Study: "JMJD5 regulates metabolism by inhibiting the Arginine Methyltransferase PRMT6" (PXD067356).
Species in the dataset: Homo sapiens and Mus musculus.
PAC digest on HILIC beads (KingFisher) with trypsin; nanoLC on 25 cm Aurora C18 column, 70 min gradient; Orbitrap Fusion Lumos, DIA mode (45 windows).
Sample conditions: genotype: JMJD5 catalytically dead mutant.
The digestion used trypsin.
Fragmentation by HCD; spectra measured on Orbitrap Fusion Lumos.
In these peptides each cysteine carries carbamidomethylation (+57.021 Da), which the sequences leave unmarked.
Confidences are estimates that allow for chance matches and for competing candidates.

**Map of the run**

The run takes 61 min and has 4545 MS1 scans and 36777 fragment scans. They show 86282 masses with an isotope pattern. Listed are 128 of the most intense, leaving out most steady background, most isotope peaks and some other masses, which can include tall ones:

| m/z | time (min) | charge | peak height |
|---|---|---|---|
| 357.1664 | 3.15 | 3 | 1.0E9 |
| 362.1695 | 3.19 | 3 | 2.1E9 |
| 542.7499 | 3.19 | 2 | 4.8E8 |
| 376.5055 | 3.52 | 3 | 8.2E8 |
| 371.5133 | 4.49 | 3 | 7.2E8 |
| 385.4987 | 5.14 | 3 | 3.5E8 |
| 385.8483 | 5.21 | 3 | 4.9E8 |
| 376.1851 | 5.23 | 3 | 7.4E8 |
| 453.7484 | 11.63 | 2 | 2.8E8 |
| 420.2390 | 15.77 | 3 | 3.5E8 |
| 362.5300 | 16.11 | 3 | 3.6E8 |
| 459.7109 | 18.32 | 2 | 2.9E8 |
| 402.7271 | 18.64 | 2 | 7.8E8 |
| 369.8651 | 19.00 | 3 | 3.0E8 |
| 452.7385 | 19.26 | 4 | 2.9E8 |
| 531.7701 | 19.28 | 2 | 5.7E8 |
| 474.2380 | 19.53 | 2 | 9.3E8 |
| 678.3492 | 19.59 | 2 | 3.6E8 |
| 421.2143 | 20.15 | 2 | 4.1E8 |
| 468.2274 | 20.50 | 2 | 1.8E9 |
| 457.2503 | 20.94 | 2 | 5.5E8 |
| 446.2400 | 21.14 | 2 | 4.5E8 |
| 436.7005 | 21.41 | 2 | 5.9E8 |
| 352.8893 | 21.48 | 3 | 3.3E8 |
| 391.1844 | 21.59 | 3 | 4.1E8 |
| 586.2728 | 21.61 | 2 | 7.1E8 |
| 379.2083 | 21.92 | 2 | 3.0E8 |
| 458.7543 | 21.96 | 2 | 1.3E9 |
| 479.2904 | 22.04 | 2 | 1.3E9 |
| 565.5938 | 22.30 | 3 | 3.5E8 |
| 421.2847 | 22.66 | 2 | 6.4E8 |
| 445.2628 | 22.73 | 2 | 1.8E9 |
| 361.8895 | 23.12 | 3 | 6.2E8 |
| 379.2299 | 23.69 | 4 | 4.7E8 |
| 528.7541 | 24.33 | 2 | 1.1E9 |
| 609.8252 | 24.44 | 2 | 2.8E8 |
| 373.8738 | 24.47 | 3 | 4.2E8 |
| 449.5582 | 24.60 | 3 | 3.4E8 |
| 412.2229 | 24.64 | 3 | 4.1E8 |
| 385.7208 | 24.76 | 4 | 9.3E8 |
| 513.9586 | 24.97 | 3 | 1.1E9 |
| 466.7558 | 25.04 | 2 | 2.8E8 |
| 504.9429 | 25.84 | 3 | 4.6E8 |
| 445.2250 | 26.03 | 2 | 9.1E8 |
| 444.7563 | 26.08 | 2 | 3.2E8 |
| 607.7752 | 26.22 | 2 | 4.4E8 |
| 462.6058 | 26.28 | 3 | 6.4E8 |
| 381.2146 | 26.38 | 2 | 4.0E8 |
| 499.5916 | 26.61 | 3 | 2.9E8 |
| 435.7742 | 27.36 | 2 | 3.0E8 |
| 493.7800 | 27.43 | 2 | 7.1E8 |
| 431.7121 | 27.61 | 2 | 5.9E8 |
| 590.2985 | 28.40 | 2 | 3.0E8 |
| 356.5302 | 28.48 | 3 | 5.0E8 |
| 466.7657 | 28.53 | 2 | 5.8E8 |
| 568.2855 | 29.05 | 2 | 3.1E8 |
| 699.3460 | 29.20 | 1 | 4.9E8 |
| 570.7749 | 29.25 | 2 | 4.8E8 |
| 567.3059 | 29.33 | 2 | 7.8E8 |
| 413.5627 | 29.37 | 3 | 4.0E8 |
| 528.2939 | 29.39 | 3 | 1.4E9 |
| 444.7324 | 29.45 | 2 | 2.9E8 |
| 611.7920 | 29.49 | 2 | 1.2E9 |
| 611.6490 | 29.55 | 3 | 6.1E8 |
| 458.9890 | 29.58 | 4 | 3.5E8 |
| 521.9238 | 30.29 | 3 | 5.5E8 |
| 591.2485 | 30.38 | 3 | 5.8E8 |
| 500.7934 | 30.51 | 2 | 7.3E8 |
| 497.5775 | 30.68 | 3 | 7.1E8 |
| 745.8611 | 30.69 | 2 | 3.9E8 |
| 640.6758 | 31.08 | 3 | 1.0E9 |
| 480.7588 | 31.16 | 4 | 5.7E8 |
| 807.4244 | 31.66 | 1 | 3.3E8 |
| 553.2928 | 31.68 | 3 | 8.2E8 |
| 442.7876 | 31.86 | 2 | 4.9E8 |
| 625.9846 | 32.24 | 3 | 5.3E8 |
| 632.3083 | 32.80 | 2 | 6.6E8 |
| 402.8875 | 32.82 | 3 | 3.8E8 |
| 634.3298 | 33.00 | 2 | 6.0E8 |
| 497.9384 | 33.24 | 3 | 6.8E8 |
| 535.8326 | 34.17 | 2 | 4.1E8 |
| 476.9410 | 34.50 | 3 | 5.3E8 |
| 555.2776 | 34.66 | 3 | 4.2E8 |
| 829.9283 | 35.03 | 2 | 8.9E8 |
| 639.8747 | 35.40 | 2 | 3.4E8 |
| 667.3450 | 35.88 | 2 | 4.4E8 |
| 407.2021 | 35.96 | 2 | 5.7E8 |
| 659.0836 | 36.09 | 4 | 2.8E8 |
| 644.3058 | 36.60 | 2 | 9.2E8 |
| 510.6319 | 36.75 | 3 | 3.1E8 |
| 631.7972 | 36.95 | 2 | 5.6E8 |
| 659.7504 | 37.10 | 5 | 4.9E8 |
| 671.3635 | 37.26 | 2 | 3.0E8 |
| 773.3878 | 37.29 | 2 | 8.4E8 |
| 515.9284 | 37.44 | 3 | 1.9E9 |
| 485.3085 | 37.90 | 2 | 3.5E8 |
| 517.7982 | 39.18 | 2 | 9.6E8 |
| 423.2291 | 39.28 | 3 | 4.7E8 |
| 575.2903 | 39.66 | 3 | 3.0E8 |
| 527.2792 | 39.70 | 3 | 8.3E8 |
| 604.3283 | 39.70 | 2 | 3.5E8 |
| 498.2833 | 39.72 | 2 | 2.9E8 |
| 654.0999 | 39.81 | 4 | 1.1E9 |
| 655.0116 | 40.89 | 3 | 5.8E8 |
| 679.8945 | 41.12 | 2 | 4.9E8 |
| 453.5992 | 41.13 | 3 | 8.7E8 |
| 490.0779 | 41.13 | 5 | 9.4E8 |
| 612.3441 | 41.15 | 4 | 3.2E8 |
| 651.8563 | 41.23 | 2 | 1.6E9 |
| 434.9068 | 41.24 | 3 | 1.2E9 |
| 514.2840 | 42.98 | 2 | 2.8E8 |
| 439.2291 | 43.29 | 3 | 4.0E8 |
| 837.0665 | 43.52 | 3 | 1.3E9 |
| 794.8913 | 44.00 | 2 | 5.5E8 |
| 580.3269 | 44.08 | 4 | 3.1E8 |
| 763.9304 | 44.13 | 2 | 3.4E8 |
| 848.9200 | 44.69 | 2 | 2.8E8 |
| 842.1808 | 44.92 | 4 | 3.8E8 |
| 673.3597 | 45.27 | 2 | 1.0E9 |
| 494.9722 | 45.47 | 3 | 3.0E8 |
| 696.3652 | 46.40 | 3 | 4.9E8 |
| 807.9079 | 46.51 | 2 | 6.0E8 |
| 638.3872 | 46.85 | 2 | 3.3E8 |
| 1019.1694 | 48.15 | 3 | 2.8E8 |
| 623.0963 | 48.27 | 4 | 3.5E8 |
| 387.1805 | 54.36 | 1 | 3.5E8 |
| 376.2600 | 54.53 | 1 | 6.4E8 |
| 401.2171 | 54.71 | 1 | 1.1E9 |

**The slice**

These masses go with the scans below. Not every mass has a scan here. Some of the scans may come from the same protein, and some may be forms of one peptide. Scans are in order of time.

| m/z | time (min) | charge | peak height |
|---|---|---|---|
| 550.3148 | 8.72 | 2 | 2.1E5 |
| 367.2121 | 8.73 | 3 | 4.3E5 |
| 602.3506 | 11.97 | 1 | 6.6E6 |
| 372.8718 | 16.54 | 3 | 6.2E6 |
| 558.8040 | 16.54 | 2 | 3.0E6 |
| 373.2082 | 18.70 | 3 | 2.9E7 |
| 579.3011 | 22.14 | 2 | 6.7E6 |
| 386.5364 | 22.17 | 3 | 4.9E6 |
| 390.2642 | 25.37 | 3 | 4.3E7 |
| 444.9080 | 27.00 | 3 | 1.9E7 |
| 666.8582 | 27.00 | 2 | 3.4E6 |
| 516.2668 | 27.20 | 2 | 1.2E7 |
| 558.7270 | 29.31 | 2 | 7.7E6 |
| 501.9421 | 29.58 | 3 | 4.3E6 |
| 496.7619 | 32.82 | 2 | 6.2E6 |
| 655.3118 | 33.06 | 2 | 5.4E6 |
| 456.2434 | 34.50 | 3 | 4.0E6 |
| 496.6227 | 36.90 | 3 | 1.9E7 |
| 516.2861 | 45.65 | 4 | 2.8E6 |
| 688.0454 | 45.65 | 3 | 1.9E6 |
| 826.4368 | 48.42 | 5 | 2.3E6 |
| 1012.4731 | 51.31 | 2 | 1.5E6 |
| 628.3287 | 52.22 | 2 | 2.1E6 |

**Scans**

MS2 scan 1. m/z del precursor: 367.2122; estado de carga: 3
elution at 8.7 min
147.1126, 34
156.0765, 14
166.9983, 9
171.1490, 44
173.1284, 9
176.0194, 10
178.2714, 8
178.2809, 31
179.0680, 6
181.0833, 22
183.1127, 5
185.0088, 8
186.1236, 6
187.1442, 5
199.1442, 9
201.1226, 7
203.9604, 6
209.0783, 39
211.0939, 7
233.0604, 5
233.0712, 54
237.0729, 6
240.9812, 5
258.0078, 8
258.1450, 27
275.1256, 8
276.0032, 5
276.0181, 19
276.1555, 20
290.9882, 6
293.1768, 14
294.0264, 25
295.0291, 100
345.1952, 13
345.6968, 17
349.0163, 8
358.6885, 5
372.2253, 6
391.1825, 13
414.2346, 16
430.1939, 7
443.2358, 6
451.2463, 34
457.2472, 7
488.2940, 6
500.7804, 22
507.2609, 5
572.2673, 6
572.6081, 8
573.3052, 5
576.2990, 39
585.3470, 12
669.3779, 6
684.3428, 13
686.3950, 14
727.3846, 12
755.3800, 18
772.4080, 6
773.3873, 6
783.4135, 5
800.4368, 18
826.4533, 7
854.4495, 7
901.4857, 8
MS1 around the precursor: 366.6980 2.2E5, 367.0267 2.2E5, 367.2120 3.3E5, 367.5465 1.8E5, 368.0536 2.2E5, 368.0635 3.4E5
Assigned peaks:
mz,ion
147.1126,y1+ +K
372.2253,y4+ +PGA
686.3950,y7+ +ARS
800.4368,y8+ +N
901.4857,y9+ +T
451.2463,y9++
500.7804,y10++ +V
199.1442,b2+ +VV
414.2346,b4+ +TN
201.1226,y2-NH3+
258.1450,y3-NH3+
783.4135,y8-NH3+
171.1490,a2+
443.2358,internal TNAR
ID: VVTNARSPGAK (confident)

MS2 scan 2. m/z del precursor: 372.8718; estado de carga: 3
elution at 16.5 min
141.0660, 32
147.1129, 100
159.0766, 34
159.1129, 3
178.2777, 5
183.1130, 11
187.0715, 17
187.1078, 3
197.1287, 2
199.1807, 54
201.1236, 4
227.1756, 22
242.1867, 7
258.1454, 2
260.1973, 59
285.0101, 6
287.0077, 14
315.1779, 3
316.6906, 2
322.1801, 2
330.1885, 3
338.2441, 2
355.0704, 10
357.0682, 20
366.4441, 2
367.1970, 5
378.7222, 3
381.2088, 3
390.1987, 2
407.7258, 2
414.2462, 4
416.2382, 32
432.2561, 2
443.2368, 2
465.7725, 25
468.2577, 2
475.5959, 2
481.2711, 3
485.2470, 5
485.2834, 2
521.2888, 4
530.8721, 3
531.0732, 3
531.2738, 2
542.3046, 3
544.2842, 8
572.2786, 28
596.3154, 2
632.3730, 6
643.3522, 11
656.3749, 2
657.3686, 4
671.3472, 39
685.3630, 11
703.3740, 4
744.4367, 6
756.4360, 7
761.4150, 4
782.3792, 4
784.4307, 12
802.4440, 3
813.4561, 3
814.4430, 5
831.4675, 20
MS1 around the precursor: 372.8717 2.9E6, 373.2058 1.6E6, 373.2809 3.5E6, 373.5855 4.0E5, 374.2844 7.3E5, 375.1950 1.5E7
Assigned peaks:
mz,ion
147.1129,y1+ +K
260.1973,y2+ +L
744.4367,y6+
831.4675,y7+ +S
416.2382,y7++
465.7725,y8++ +V
187.0715,b2+ +GE
242.1867,y2-H2O+
656.3749,y5-NH3+
813.4561,y7-H2O+
814.4430,y7-NH3+
407.7258,y7-NH3++
521.2888,y9-H2O++
159.0766,a2+
258.1454,a3+
367.1970,p-NH3+++
159.1129,internal VS-CO
187.1078,internal VS
315.1779,internal SAR
414.2462,internal VSAR
443.2368,internal SARQ
485.2470,internal ARQE
ID: GEVSARQELK (confident)

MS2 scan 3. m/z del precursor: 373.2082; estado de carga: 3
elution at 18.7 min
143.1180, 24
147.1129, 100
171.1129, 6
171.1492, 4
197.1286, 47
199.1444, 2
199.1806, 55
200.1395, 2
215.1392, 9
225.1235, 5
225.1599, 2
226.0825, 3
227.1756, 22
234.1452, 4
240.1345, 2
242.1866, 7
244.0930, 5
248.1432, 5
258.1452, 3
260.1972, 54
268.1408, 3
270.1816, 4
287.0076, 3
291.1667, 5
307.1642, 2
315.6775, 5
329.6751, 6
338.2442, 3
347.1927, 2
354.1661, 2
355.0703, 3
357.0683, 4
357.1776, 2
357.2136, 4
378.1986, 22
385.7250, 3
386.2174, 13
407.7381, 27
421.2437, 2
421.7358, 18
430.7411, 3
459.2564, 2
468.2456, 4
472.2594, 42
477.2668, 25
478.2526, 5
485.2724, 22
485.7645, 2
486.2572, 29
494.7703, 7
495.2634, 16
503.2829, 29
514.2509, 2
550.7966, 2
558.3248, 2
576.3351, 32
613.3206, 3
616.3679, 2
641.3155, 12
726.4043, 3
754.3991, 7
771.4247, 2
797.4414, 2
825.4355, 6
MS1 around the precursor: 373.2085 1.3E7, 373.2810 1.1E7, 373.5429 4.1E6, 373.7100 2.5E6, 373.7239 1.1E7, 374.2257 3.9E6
Assigned peaks:
mz,ion
147.1129,y1+ +K
347.1927,y3+ +AE
268.1408,b2+ +[Gln->pyro-Glu]-QR
248.1432,b4++ +AR
329.6751,b5++ +Y
771.4247,b6+ +L
386.2174,b6++
421.7358,b7++ +A
486.2572,b8++ +E
258.1452,y2-H2O+
477.2668,b4-H2O+
478.2526,b4-NH3+
641.3155,b5-NH3+
754.3991,b6-NH3+
825.4355,b7-NH3+
ID: [Gln->pyro-Glu]-QRARYLAEK (confident)

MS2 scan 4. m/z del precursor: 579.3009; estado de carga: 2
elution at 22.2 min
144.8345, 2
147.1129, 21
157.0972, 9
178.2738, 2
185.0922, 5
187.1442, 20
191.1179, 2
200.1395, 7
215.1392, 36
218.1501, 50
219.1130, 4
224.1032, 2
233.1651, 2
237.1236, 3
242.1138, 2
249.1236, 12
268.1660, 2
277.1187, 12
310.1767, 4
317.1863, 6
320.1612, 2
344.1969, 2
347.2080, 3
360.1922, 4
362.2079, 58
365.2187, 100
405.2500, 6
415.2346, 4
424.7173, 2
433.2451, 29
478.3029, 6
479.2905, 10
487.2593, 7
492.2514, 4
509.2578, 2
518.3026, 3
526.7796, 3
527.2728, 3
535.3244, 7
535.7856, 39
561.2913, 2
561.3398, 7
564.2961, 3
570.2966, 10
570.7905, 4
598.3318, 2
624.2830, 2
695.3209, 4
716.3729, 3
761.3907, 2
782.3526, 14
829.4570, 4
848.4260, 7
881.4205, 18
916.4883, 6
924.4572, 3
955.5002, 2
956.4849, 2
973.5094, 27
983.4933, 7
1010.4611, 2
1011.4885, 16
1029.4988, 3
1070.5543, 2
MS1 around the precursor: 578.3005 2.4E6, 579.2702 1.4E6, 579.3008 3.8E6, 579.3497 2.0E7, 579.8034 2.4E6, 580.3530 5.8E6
Assigned peaks:
mz,ion
147.1129,y1+ +K
310.1767,y2+ +Y
716.3729,y5+ +RYS
829.4570,y6+ +L
415.2346,y6++
916.4883,y7+ +S
973.5094,y8+ +G
487.2593,y8++
1070.5543,y9+ +P
535.7856,y9++
185.0922,b2+ +SP
242.1138,b3+ +G
598.3318,b6+ +SLR
761.3907,b7+ +Y
848.4260,b8+ +S
424.7173,b8++
1011.4885,b9+ +Y
955.5002,y8-H2O+
956.4849,y8-NH3+
526.7796,y9-H2O++
527.2728,y9-NH3++
224.1032,b3-H2O+
157.0972,a2+
983.4933,a9+
570.2966,p-H2O++
570.7905,p-NH3++
ID: SPGSLRYSYK (confident)
Likely also present: FEVSADSSTSK (2+, m/z 579.27): b2+ 277.1187, y5+ 509.2578, y6+ 624.2830, y7+ 695.3209, y8+ 782.3526, y9+ 881.4205, y10+ 1010.4611

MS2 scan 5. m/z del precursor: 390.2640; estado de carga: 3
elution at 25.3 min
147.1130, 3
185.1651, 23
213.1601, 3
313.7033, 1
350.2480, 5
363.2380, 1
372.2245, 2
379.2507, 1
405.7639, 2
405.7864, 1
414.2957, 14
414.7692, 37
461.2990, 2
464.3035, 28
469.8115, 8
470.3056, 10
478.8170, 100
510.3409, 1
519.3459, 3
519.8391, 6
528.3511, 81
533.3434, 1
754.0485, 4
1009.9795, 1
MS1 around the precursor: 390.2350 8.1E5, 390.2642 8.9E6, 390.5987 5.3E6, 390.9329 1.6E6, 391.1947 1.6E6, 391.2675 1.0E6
Assigned peaks:
mz,ion
147.1130,y1+ +K
414.2957,y7++
478.8170,y8++ +E
528.3511,y9++ +V
213.1601,b2+ +LV
470.3056,y4-NH3+
405.7864,y7-NH3++
469.8115,y8-H2O++
519.3459,y9-H2O++
519.8391,y9-NH3++
185.1651,a2+
ID: LVEGLK[Trimethyl]RLAK (doubtful)

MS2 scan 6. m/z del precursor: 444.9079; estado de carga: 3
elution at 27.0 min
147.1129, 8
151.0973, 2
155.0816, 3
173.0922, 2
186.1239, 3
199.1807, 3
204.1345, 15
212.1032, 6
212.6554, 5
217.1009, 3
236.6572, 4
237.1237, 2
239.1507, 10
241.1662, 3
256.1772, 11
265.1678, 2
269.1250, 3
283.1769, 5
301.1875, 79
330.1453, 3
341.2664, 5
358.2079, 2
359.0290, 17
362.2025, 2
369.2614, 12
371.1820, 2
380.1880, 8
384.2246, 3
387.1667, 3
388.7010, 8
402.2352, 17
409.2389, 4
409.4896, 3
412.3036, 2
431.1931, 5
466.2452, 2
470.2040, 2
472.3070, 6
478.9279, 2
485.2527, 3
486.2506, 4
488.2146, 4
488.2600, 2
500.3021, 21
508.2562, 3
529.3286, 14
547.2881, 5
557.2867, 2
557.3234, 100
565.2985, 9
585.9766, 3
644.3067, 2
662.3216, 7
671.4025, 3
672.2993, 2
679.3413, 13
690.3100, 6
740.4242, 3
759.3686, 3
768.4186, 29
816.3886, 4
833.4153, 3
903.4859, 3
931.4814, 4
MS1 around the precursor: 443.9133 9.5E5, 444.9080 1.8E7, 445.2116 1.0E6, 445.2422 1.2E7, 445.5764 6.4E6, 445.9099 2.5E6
Assigned peaks:
mz,ion
147.1129,y1+ +K
204.1345,y2+ +G
301.1875,y3+ +P
151.0973,y3++
402.2352,y4+ +T
565.2985,y5+ +Y
679.3413,y6+ +N
388.7010,y7++ +P
833.4153,y8+ +G
256.1772,b2+ +VR
369.2614,b3+ +I
500.3021,b4+ +M
557.3234,b5+ +G
768.4186,b7+ +PN
931.4814,b8+ +Y
466.2452,b8++
186.1239,y2-H2O+
283.1769,y3-H2O+
384.2246,y4-H2O+
547.2881,y5-H2O+
662.3216,y6-NH3+
759.3686,y7-NH3+
380.1880,y7-NH3++
816.3886,y8-NH3+
239.1507,b2-NH3+
508.2562,b9-NH3++
341.2664,a3+
472.3070,a4+
529.3286,a5+
740.4242,a7+
903.4859,a8+
155.0816,internal GP
212.1032,internal PN
269.1250,internal GPN
ID: VRIMGPNYTPGK (confident)

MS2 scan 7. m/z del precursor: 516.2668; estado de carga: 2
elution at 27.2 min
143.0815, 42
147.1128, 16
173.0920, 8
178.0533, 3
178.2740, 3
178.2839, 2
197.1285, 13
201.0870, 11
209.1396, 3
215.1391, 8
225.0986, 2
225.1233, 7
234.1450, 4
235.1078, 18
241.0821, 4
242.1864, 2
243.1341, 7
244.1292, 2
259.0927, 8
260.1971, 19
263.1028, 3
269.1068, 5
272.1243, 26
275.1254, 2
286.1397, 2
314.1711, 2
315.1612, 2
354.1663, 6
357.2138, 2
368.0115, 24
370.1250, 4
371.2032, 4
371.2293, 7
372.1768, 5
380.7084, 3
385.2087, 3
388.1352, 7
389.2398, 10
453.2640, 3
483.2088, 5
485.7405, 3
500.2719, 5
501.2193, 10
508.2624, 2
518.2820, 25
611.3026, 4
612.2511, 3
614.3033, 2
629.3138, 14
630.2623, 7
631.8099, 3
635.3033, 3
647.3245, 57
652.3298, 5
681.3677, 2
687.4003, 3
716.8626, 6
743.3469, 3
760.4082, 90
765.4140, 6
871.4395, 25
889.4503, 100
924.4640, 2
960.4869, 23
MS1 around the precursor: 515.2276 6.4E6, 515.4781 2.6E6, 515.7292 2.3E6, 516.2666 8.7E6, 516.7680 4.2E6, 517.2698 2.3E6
Assigned peaks:
mz,ion
147.1128,y1+ +K
260.1971,y2+ +L
389.2398,y3+ +E
518.2820,y4+ +E
647.3245,y5+ +E
760.4082,y6+ +L
380.7084,y6++
889.4503,y7+ +E
960.4869,y8+ +A
143.0815,b2+ +AA
272.1243,b3+ +E
385.2087,b4+ +L
242.1864,y2-H2O+
371.2293,y3-H2O+
500.2719,y4-H2O+
629.3138,y5-H2O+
315.1612,y5-H2O++
871.4395,y7-H2O+
244.1292,a3+
357.2138,a4+
173.0920,internal AE-CO
201.0870,internal AE
215.1391,internal EL-CO
225.1233,internal EL-H2O
241.0821,internal EE-H2O
243.1341,internal EL
259.0927,internal EE
314.1711,internal AEL
354.1663,internal ELE-H2O
370.1250,internal EEE-H2O
372.1768,internal ELE
388.1352,internal EEE
501.2193,internal ELEE
ID: AAELEEELK (confident)

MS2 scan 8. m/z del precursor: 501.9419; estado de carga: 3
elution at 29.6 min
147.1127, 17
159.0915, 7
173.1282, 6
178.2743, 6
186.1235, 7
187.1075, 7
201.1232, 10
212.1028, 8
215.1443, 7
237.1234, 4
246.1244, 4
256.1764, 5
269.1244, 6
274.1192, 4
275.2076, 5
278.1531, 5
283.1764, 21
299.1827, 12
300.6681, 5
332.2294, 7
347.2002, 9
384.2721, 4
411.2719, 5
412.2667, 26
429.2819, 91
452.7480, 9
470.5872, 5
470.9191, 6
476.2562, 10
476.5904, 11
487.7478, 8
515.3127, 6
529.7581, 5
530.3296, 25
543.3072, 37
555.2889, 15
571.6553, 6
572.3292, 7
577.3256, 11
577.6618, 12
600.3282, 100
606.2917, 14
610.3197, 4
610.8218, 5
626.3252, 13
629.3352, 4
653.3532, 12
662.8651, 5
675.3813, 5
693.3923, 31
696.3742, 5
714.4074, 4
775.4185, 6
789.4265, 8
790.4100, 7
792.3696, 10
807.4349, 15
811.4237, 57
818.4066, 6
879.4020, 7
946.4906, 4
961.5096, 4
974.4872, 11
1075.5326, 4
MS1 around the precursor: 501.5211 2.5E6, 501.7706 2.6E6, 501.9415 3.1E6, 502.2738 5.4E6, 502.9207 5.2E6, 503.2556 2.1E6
Assigned peaks:
mz,ion
147.1127,y1+ +K
275.2076,y2+ +K
332.2294,y3+ +G
429.2819,y4+ +P
215.1443,y4++
530.3296,y5+ +T
693.3923,y6+ +Y
347.2002,y6++
807.4349,y7+ +N
452.7480,y8++ +P
961.5096,y9+ +G
299.1827,b2+ +[Carbamyl]-VR
412.2667,b3+ +I
543.3072,b4+ +M
600.3282,b5+ +G
300.6681,b5++
811.4237,b7+ +PN
974.4872,b8+ +Y
487.7478,b8++
1075.5326,b9+ +T
411.2719,y4-H2O+
675.3813,y6-H2O+
789.4265,y7-H2O+
790.4100,y7-NH3+
529.7581,b9-NH3++
384.2721,a3+
515.3127,a4+
572.3292,a5+
946.4906,a8+
186.1235,internal GK
212.1028,internal PN
269.1244,internal GPN
283.1764,internal PGK
ID: [Carbamyl]-VRIMGPNYTPGKK (fairly confident)

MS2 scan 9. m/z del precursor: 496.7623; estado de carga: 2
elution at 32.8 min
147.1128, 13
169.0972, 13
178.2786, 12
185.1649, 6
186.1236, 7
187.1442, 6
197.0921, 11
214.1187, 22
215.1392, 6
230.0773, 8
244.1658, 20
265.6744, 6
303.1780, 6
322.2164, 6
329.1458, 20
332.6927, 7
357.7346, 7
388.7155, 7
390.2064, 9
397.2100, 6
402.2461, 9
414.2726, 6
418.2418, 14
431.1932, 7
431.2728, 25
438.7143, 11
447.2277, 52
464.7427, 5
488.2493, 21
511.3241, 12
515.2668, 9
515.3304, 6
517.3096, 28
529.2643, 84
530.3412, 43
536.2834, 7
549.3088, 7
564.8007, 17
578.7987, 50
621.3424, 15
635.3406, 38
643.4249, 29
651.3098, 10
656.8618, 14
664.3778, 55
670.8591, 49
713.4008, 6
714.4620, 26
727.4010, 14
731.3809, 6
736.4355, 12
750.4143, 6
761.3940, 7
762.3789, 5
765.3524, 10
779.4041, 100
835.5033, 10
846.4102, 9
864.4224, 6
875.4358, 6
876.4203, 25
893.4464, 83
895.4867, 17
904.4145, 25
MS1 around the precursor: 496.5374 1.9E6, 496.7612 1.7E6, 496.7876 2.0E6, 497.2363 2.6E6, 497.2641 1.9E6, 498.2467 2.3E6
Assigned peaks:
mz,ion
147.1128,y1+ +K
664.3778,y5+
332.6927,y5++
779.4041,y6+ +D
390.2064,y6++
893.4464,y7+ +N
447.2277,y7++
214.1187,b2+ +VN
329.1458,b3+ +D
846.4102,b7+
761.3940,y6-H2O+
762.3789,y6-NH3+
875.4358,y7-H2O+
876.4203,y7-NH3+
438.7143,y7-NH3++
197.0921,b2-NH3+
186.1236,a2+
488.2493,p-NH3++
ID: VNDLAFWK (tentative)

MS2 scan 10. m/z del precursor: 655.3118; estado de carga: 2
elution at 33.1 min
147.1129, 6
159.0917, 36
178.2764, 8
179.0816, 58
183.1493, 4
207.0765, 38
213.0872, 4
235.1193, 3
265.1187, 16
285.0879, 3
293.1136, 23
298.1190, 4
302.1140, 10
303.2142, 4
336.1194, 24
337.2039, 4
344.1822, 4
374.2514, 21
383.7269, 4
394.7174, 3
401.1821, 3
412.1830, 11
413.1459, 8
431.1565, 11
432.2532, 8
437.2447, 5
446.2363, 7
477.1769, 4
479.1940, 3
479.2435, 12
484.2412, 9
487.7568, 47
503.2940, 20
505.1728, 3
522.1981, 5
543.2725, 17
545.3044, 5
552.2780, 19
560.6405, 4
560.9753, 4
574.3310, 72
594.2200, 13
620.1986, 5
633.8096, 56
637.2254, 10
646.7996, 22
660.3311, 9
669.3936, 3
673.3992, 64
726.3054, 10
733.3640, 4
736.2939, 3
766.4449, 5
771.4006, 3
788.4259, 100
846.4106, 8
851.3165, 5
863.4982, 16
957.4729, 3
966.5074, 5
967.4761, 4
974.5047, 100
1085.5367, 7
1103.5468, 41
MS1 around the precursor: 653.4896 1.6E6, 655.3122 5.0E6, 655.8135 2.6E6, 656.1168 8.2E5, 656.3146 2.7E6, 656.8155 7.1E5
Assigned peaks:
mz,ion
147.1129,y1+ +K
303.2142,y2+ +R
374.2514,y3+ +A
503.2940,y4+ +E
574.3310,y5+ +A
673.3992,y6+ +V
337.2039,y6++
788.4259,y7+ +D
394.7174,y7++
974.5047,y8+ +W
487.7568,y8++
1103.5468,y9+ +E
552.2780,y9++
207.0765,b1+ +[Carbamyl]-Y
336.1194,b2+ +E
522.1981,b3+ +W
637.2254,b4+ +D
736.2939,b5+ +V
771.4006,y7-NH3+
957.4729,y8-NH3+
479.2435,y8-NH3++
1085.5367,y9-H2O+
543.2725,y9-H2O++
179.0816,a1+
646.7996,p-NH3++
302.1140,internal WD
401.1821,internal WDV
413.1459,internal EWD-H2O
431.1565,internal EWD
159.0917,imm. W
ID: [Carbamyl]-YEWDVAEARK (leaning)

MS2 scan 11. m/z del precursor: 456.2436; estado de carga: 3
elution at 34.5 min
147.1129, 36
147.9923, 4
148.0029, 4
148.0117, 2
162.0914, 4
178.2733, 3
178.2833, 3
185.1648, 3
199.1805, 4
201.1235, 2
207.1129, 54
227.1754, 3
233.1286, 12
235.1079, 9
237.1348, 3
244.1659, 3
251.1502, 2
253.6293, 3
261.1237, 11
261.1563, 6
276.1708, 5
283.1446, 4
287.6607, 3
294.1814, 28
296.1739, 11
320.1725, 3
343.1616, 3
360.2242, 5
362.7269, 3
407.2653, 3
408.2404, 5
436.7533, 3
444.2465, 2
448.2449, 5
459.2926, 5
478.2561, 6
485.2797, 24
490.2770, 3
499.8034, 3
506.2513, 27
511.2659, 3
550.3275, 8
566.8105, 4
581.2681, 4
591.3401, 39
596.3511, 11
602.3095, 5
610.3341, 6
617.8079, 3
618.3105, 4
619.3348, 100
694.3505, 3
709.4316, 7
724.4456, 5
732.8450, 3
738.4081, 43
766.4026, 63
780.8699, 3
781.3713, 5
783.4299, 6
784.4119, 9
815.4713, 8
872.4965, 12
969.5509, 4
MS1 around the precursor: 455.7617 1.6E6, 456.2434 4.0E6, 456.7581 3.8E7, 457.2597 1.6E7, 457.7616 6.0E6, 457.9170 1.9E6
Assigned peaks:
mz,ion
147.1129,y1+ +K
261.1563,y2+ +N
360.2242,y3+ +V
459.2926,y4+ +V
596.3511,y5+ +H
709.4316,y6+ +I
872.4965,y7+ +Y
436.7533,y7++
969.5509,y8+ +P
485.2797,y8++
566.8105,y9++ +Y
235.1079,b2+ +SF
207.1129,a2+
511.2659,internal PYIH
610.3341,internal PYIHV
ID: SFYPYIHVVNK (confident)

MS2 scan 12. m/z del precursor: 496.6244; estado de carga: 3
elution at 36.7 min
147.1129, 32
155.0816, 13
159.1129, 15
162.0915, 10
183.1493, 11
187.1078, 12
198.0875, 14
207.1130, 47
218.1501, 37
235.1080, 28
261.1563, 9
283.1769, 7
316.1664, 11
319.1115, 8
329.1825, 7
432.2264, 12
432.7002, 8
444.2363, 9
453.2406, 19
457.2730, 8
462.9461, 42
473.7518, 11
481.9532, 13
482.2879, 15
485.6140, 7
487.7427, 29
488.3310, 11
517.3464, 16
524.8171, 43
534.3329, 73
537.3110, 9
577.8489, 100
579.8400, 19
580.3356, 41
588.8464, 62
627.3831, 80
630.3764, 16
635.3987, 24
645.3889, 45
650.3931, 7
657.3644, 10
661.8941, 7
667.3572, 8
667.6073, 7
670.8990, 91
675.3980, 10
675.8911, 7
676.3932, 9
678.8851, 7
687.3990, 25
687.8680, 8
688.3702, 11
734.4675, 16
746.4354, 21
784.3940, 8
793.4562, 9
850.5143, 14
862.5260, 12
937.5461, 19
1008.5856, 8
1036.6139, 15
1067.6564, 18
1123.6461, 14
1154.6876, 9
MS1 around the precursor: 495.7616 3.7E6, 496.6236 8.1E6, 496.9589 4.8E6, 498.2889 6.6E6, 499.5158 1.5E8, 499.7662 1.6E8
Assigned peaks:
mz,ion
147.1129,y1+ +K
218.1501,y2+ +A
1067.6564,y10+
534.3329,y10++
1154.6876,y11+ +S
577.8489,y11++
627.3831,y12++ +V
670.8990,y13++ +S
235.1080,b2+ +FS
329.1825,y3-H2O+
661.8941,y13-H2O++
316.1664,b3-H2O+
207.1130,a2+
159.1129,internal SV-CO
187.1078,internal SV
ID: FSVSPVVRVAVEAK (fairly confident)

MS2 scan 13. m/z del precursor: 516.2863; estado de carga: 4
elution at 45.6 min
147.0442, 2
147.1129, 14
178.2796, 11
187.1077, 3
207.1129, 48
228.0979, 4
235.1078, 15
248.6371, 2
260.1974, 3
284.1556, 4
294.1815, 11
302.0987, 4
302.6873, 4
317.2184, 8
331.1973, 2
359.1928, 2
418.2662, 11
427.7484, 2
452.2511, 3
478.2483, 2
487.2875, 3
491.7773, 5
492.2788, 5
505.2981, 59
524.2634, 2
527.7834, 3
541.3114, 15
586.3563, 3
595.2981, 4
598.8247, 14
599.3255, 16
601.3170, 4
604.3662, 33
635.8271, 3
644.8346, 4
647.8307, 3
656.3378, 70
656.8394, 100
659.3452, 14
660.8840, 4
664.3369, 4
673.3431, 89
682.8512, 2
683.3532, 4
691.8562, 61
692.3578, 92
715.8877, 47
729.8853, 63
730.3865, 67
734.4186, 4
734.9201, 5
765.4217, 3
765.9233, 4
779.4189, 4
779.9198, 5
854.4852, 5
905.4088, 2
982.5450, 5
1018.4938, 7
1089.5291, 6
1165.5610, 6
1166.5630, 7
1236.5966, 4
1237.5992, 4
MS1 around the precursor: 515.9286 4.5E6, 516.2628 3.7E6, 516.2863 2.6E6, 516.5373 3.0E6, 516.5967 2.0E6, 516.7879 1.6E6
Assigned peaks:
mz,ion
147.1129,y1+ +K
260.1974,y2+ +L
317.2184,y3+ +G
418.2662,y4+ +T
505.2981,y5+ +S
604.3662,y6+ +V
302.6873,y6++
660.8840,y13++
734.4186,y14++ +F
524.2634,b4+
595.2981,b5+ +A
478.2483,b8++ +FGR
527.7834,b9++ +V
601.3170,b10++ +F
644.8346,b11++ +S
673.3431,b12++ +G
729.8853,b13++ +L
779.4189,b14++ +V
487.2875,y5-H2O+
586.3563,y6-H2O+
635.8271,b11-H2O++
664.3369,b12-H2O++
359.1928,internal STGL
730.3865,b13++ 13C
734.9201,y14++ 13C
779.9198,b14++ 13C
ID: GRFYAFGRVFSGLVSTGLK (confident)

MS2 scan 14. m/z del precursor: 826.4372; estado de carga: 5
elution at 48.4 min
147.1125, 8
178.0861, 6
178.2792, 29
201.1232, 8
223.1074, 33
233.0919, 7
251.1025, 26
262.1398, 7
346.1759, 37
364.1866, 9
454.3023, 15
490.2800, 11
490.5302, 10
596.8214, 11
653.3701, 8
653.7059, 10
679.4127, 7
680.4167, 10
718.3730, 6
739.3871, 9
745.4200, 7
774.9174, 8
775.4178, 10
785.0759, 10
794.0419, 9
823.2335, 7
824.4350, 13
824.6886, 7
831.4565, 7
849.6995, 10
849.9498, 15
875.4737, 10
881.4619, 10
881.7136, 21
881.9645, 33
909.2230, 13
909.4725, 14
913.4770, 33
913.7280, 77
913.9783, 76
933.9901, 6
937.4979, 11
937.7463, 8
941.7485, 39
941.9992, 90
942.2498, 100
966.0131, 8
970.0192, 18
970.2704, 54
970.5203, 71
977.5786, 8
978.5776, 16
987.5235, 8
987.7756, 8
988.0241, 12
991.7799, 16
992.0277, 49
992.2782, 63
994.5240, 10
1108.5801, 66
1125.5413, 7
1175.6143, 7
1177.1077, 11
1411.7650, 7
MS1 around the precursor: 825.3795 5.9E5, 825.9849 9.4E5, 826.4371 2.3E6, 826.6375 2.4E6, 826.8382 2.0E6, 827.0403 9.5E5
Assigned peaks:
mz,ion
147.1125,y1+ +K
262.1398,y2+ +D
745.4200,y6+
937.4979,y16++
966.0131,y17++ +G
1108.5801,y20++ +PST
739.3871,y20+++
251.1025,b2+ +YS
364.1866,b3+ +I
1177.1077,b22++
785.0759,b22+++
233.0919,b2-H2O+
346.1759,b3-H2O+
913.4770,b8-H2O+
223.1074,a2+
ID: YSILQQTPRSPGLFSVHPSTGVITTVSHYLDREVVDK isolated at M+1 (fairly confident)

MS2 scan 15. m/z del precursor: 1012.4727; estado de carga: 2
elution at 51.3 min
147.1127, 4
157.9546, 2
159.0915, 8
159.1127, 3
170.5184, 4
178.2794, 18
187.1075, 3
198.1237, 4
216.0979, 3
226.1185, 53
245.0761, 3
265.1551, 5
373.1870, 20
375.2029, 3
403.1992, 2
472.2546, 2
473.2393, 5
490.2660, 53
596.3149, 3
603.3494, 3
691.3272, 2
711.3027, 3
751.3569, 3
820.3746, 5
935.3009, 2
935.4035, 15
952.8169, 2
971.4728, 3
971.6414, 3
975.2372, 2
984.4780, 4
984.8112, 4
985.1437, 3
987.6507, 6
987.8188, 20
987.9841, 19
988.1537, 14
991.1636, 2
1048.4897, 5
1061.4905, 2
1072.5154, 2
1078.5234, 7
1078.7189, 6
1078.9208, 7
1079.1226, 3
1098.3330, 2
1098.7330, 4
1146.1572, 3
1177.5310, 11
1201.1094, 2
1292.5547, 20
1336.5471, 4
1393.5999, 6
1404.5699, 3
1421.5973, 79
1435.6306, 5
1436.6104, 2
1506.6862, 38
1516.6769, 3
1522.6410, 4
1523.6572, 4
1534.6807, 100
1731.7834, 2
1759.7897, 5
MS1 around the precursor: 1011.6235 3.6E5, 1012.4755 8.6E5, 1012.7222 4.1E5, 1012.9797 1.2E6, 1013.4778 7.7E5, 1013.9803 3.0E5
Assigned peaks:
mz,ion
265.1551,y2+ +FV
490.2660,y4+ +PQ
603.3494,y5+ +I
691.3272,b5+
820.3746,b6+ +E
935.4035,b7+ +D
1048.4897,b8+ +L
1177.5310,b9+ +E
1292.5547,b10+ +D
1421.5973,b11+ +E
711.3027,b11++
1534.6807,b12+ +I
1759.7897,b14+ +PQ
375.2029,y3-H2O+
472.2546,y4-H2O+
473.2393,y4-NH3+
1072.5154,y9-NH3+
1404.5699,b11-NH3+
1516.6769,b12-H2O+
1393.5999,a11+
1506.6862,a12+
198.1237,internal PQ-CO
226.1185,internal PQ
245.0761,internal ED
373.1870,internal PQF
ID: RMQQFEDLEDEIPQFV (confident)

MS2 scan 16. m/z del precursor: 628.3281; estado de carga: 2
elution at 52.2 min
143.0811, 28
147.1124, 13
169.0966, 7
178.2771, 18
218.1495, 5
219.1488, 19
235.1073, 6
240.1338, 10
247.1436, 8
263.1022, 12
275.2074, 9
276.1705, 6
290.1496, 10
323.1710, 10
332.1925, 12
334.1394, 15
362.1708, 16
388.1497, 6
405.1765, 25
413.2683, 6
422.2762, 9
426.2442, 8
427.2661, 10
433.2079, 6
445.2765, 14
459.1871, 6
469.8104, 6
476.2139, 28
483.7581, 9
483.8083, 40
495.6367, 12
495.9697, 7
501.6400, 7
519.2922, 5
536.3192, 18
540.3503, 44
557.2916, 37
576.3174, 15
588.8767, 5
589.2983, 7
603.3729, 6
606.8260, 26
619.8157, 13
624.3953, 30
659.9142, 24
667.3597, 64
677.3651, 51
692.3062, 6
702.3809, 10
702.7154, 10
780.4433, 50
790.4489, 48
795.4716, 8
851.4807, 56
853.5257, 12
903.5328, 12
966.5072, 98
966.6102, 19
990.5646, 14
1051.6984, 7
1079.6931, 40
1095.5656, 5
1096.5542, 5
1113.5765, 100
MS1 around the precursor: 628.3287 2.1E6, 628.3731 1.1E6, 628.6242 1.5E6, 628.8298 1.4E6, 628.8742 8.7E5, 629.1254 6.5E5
Assigned peaks:
mz,ion
147.1124,y1+ +K
275.2074,y2+ +K
422.2762,y3+ +F
536.3192,y4+ +N
667.3597,y5+ +M
780.4433,y6+ +I
851.4807,y7+ +A
426.2442,y7++
966.5072,y8+ +D
483.7581,y8++
1113.5765,y9+ +F
557.2916,y9++
143.0811,b1+ +[Carbamyl]-V
290.1496,b2+ +F
405.1765,b3+ +D
476.2139,b4+ +A
589.2983,b5+ +I
519.2922,y4-NH3+
1095.5656,y9-H2O+
1096.5542,y9-NH3+
619.8157,p-NH3++
235.1073,internal FD-CO
263.1022,internal FD
276.1705,internal FK
334.1394,internal FDA
ID: [Carbamyl]-VFDAIMNFKK (fairly confident)

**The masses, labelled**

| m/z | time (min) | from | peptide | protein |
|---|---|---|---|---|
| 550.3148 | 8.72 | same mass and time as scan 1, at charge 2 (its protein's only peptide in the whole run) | VVTNARSPGAK | SLTM (rests on one peptide) |
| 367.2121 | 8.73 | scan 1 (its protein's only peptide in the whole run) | VVTNARSPGAK | SLTM (rests on one peptide) |
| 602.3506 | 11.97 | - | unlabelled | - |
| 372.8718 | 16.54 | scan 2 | GEVSARQELK | EEF2 |
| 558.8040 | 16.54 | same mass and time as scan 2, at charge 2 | GEVSARQELK | EEF2 |
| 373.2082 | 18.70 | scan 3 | [Gln->pyro-Glu]-QRARYLAEK | EEF2 |
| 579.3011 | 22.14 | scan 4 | SPGSLRYSYK | TCF20 |
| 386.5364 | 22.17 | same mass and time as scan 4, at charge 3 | SPGSLRYSYK | TCF20 |
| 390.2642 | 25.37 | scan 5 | LVEGLK[Trimethyl]RLAK (only a guess) | EEF2, if the peptide is right |
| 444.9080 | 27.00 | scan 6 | VRIMGPNYTPGK | EEF2 |
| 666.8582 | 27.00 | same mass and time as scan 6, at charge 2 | VRIMGPNYTPGK | EEF2 |
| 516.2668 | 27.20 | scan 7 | AAELEEELK | PPP1R12C |
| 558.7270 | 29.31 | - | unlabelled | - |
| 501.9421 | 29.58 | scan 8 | [Carbamyl]-VRIMGPNYTPGKK | EEF2 |
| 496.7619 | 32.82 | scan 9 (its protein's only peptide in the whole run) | VNDLAFWK (only a guess) | Tekt3, if the peptide is right (rests on one peptide) |
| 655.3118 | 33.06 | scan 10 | [Carbamyl]-YEWDVAEARK (uncertain) | EEF2, if the peptide is right |
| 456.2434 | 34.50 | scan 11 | SFYPYIHVVNK | TCF20 |
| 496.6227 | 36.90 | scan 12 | FSVSPVVRVAVEAK | EEF2 |
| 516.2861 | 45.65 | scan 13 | GRFYAFGRVFSGLVSTGLK | EEF2 |
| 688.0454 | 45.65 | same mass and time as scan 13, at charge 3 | GRFYAFGRVFSGLVSTGLK | EEF2 |
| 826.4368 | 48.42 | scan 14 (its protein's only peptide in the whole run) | YSILQQTPRSPGLFSVHPSTGVITTVSHYLDREVVDK isolated at M+1 | DSC3, a contaminant (rests on one peptide) |
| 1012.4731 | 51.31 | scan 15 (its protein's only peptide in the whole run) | RMQQFEDLEDEIPQFV | Arhgap29 (rests on one peptide) |
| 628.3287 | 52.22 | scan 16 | [Carbamyl]-VFDAIMNFKK | EEF2 |

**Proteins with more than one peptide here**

- Scans 2, 3, 6, 8, 12, 13 and 16: 7 peptides of Elongation factor 2 (EEF2, P13639). These scans cover residues 300-309, 408-439, 499-512 and 620-638 of its 858 residues. Scans 5 and 10 may belong here too.
- Scans 4 and 11: 2 peptides of Transcription factor 20 (TCF20, Q9UGU0). These scans cover residues 701-710 and 1630-1640 of its 1960 residues.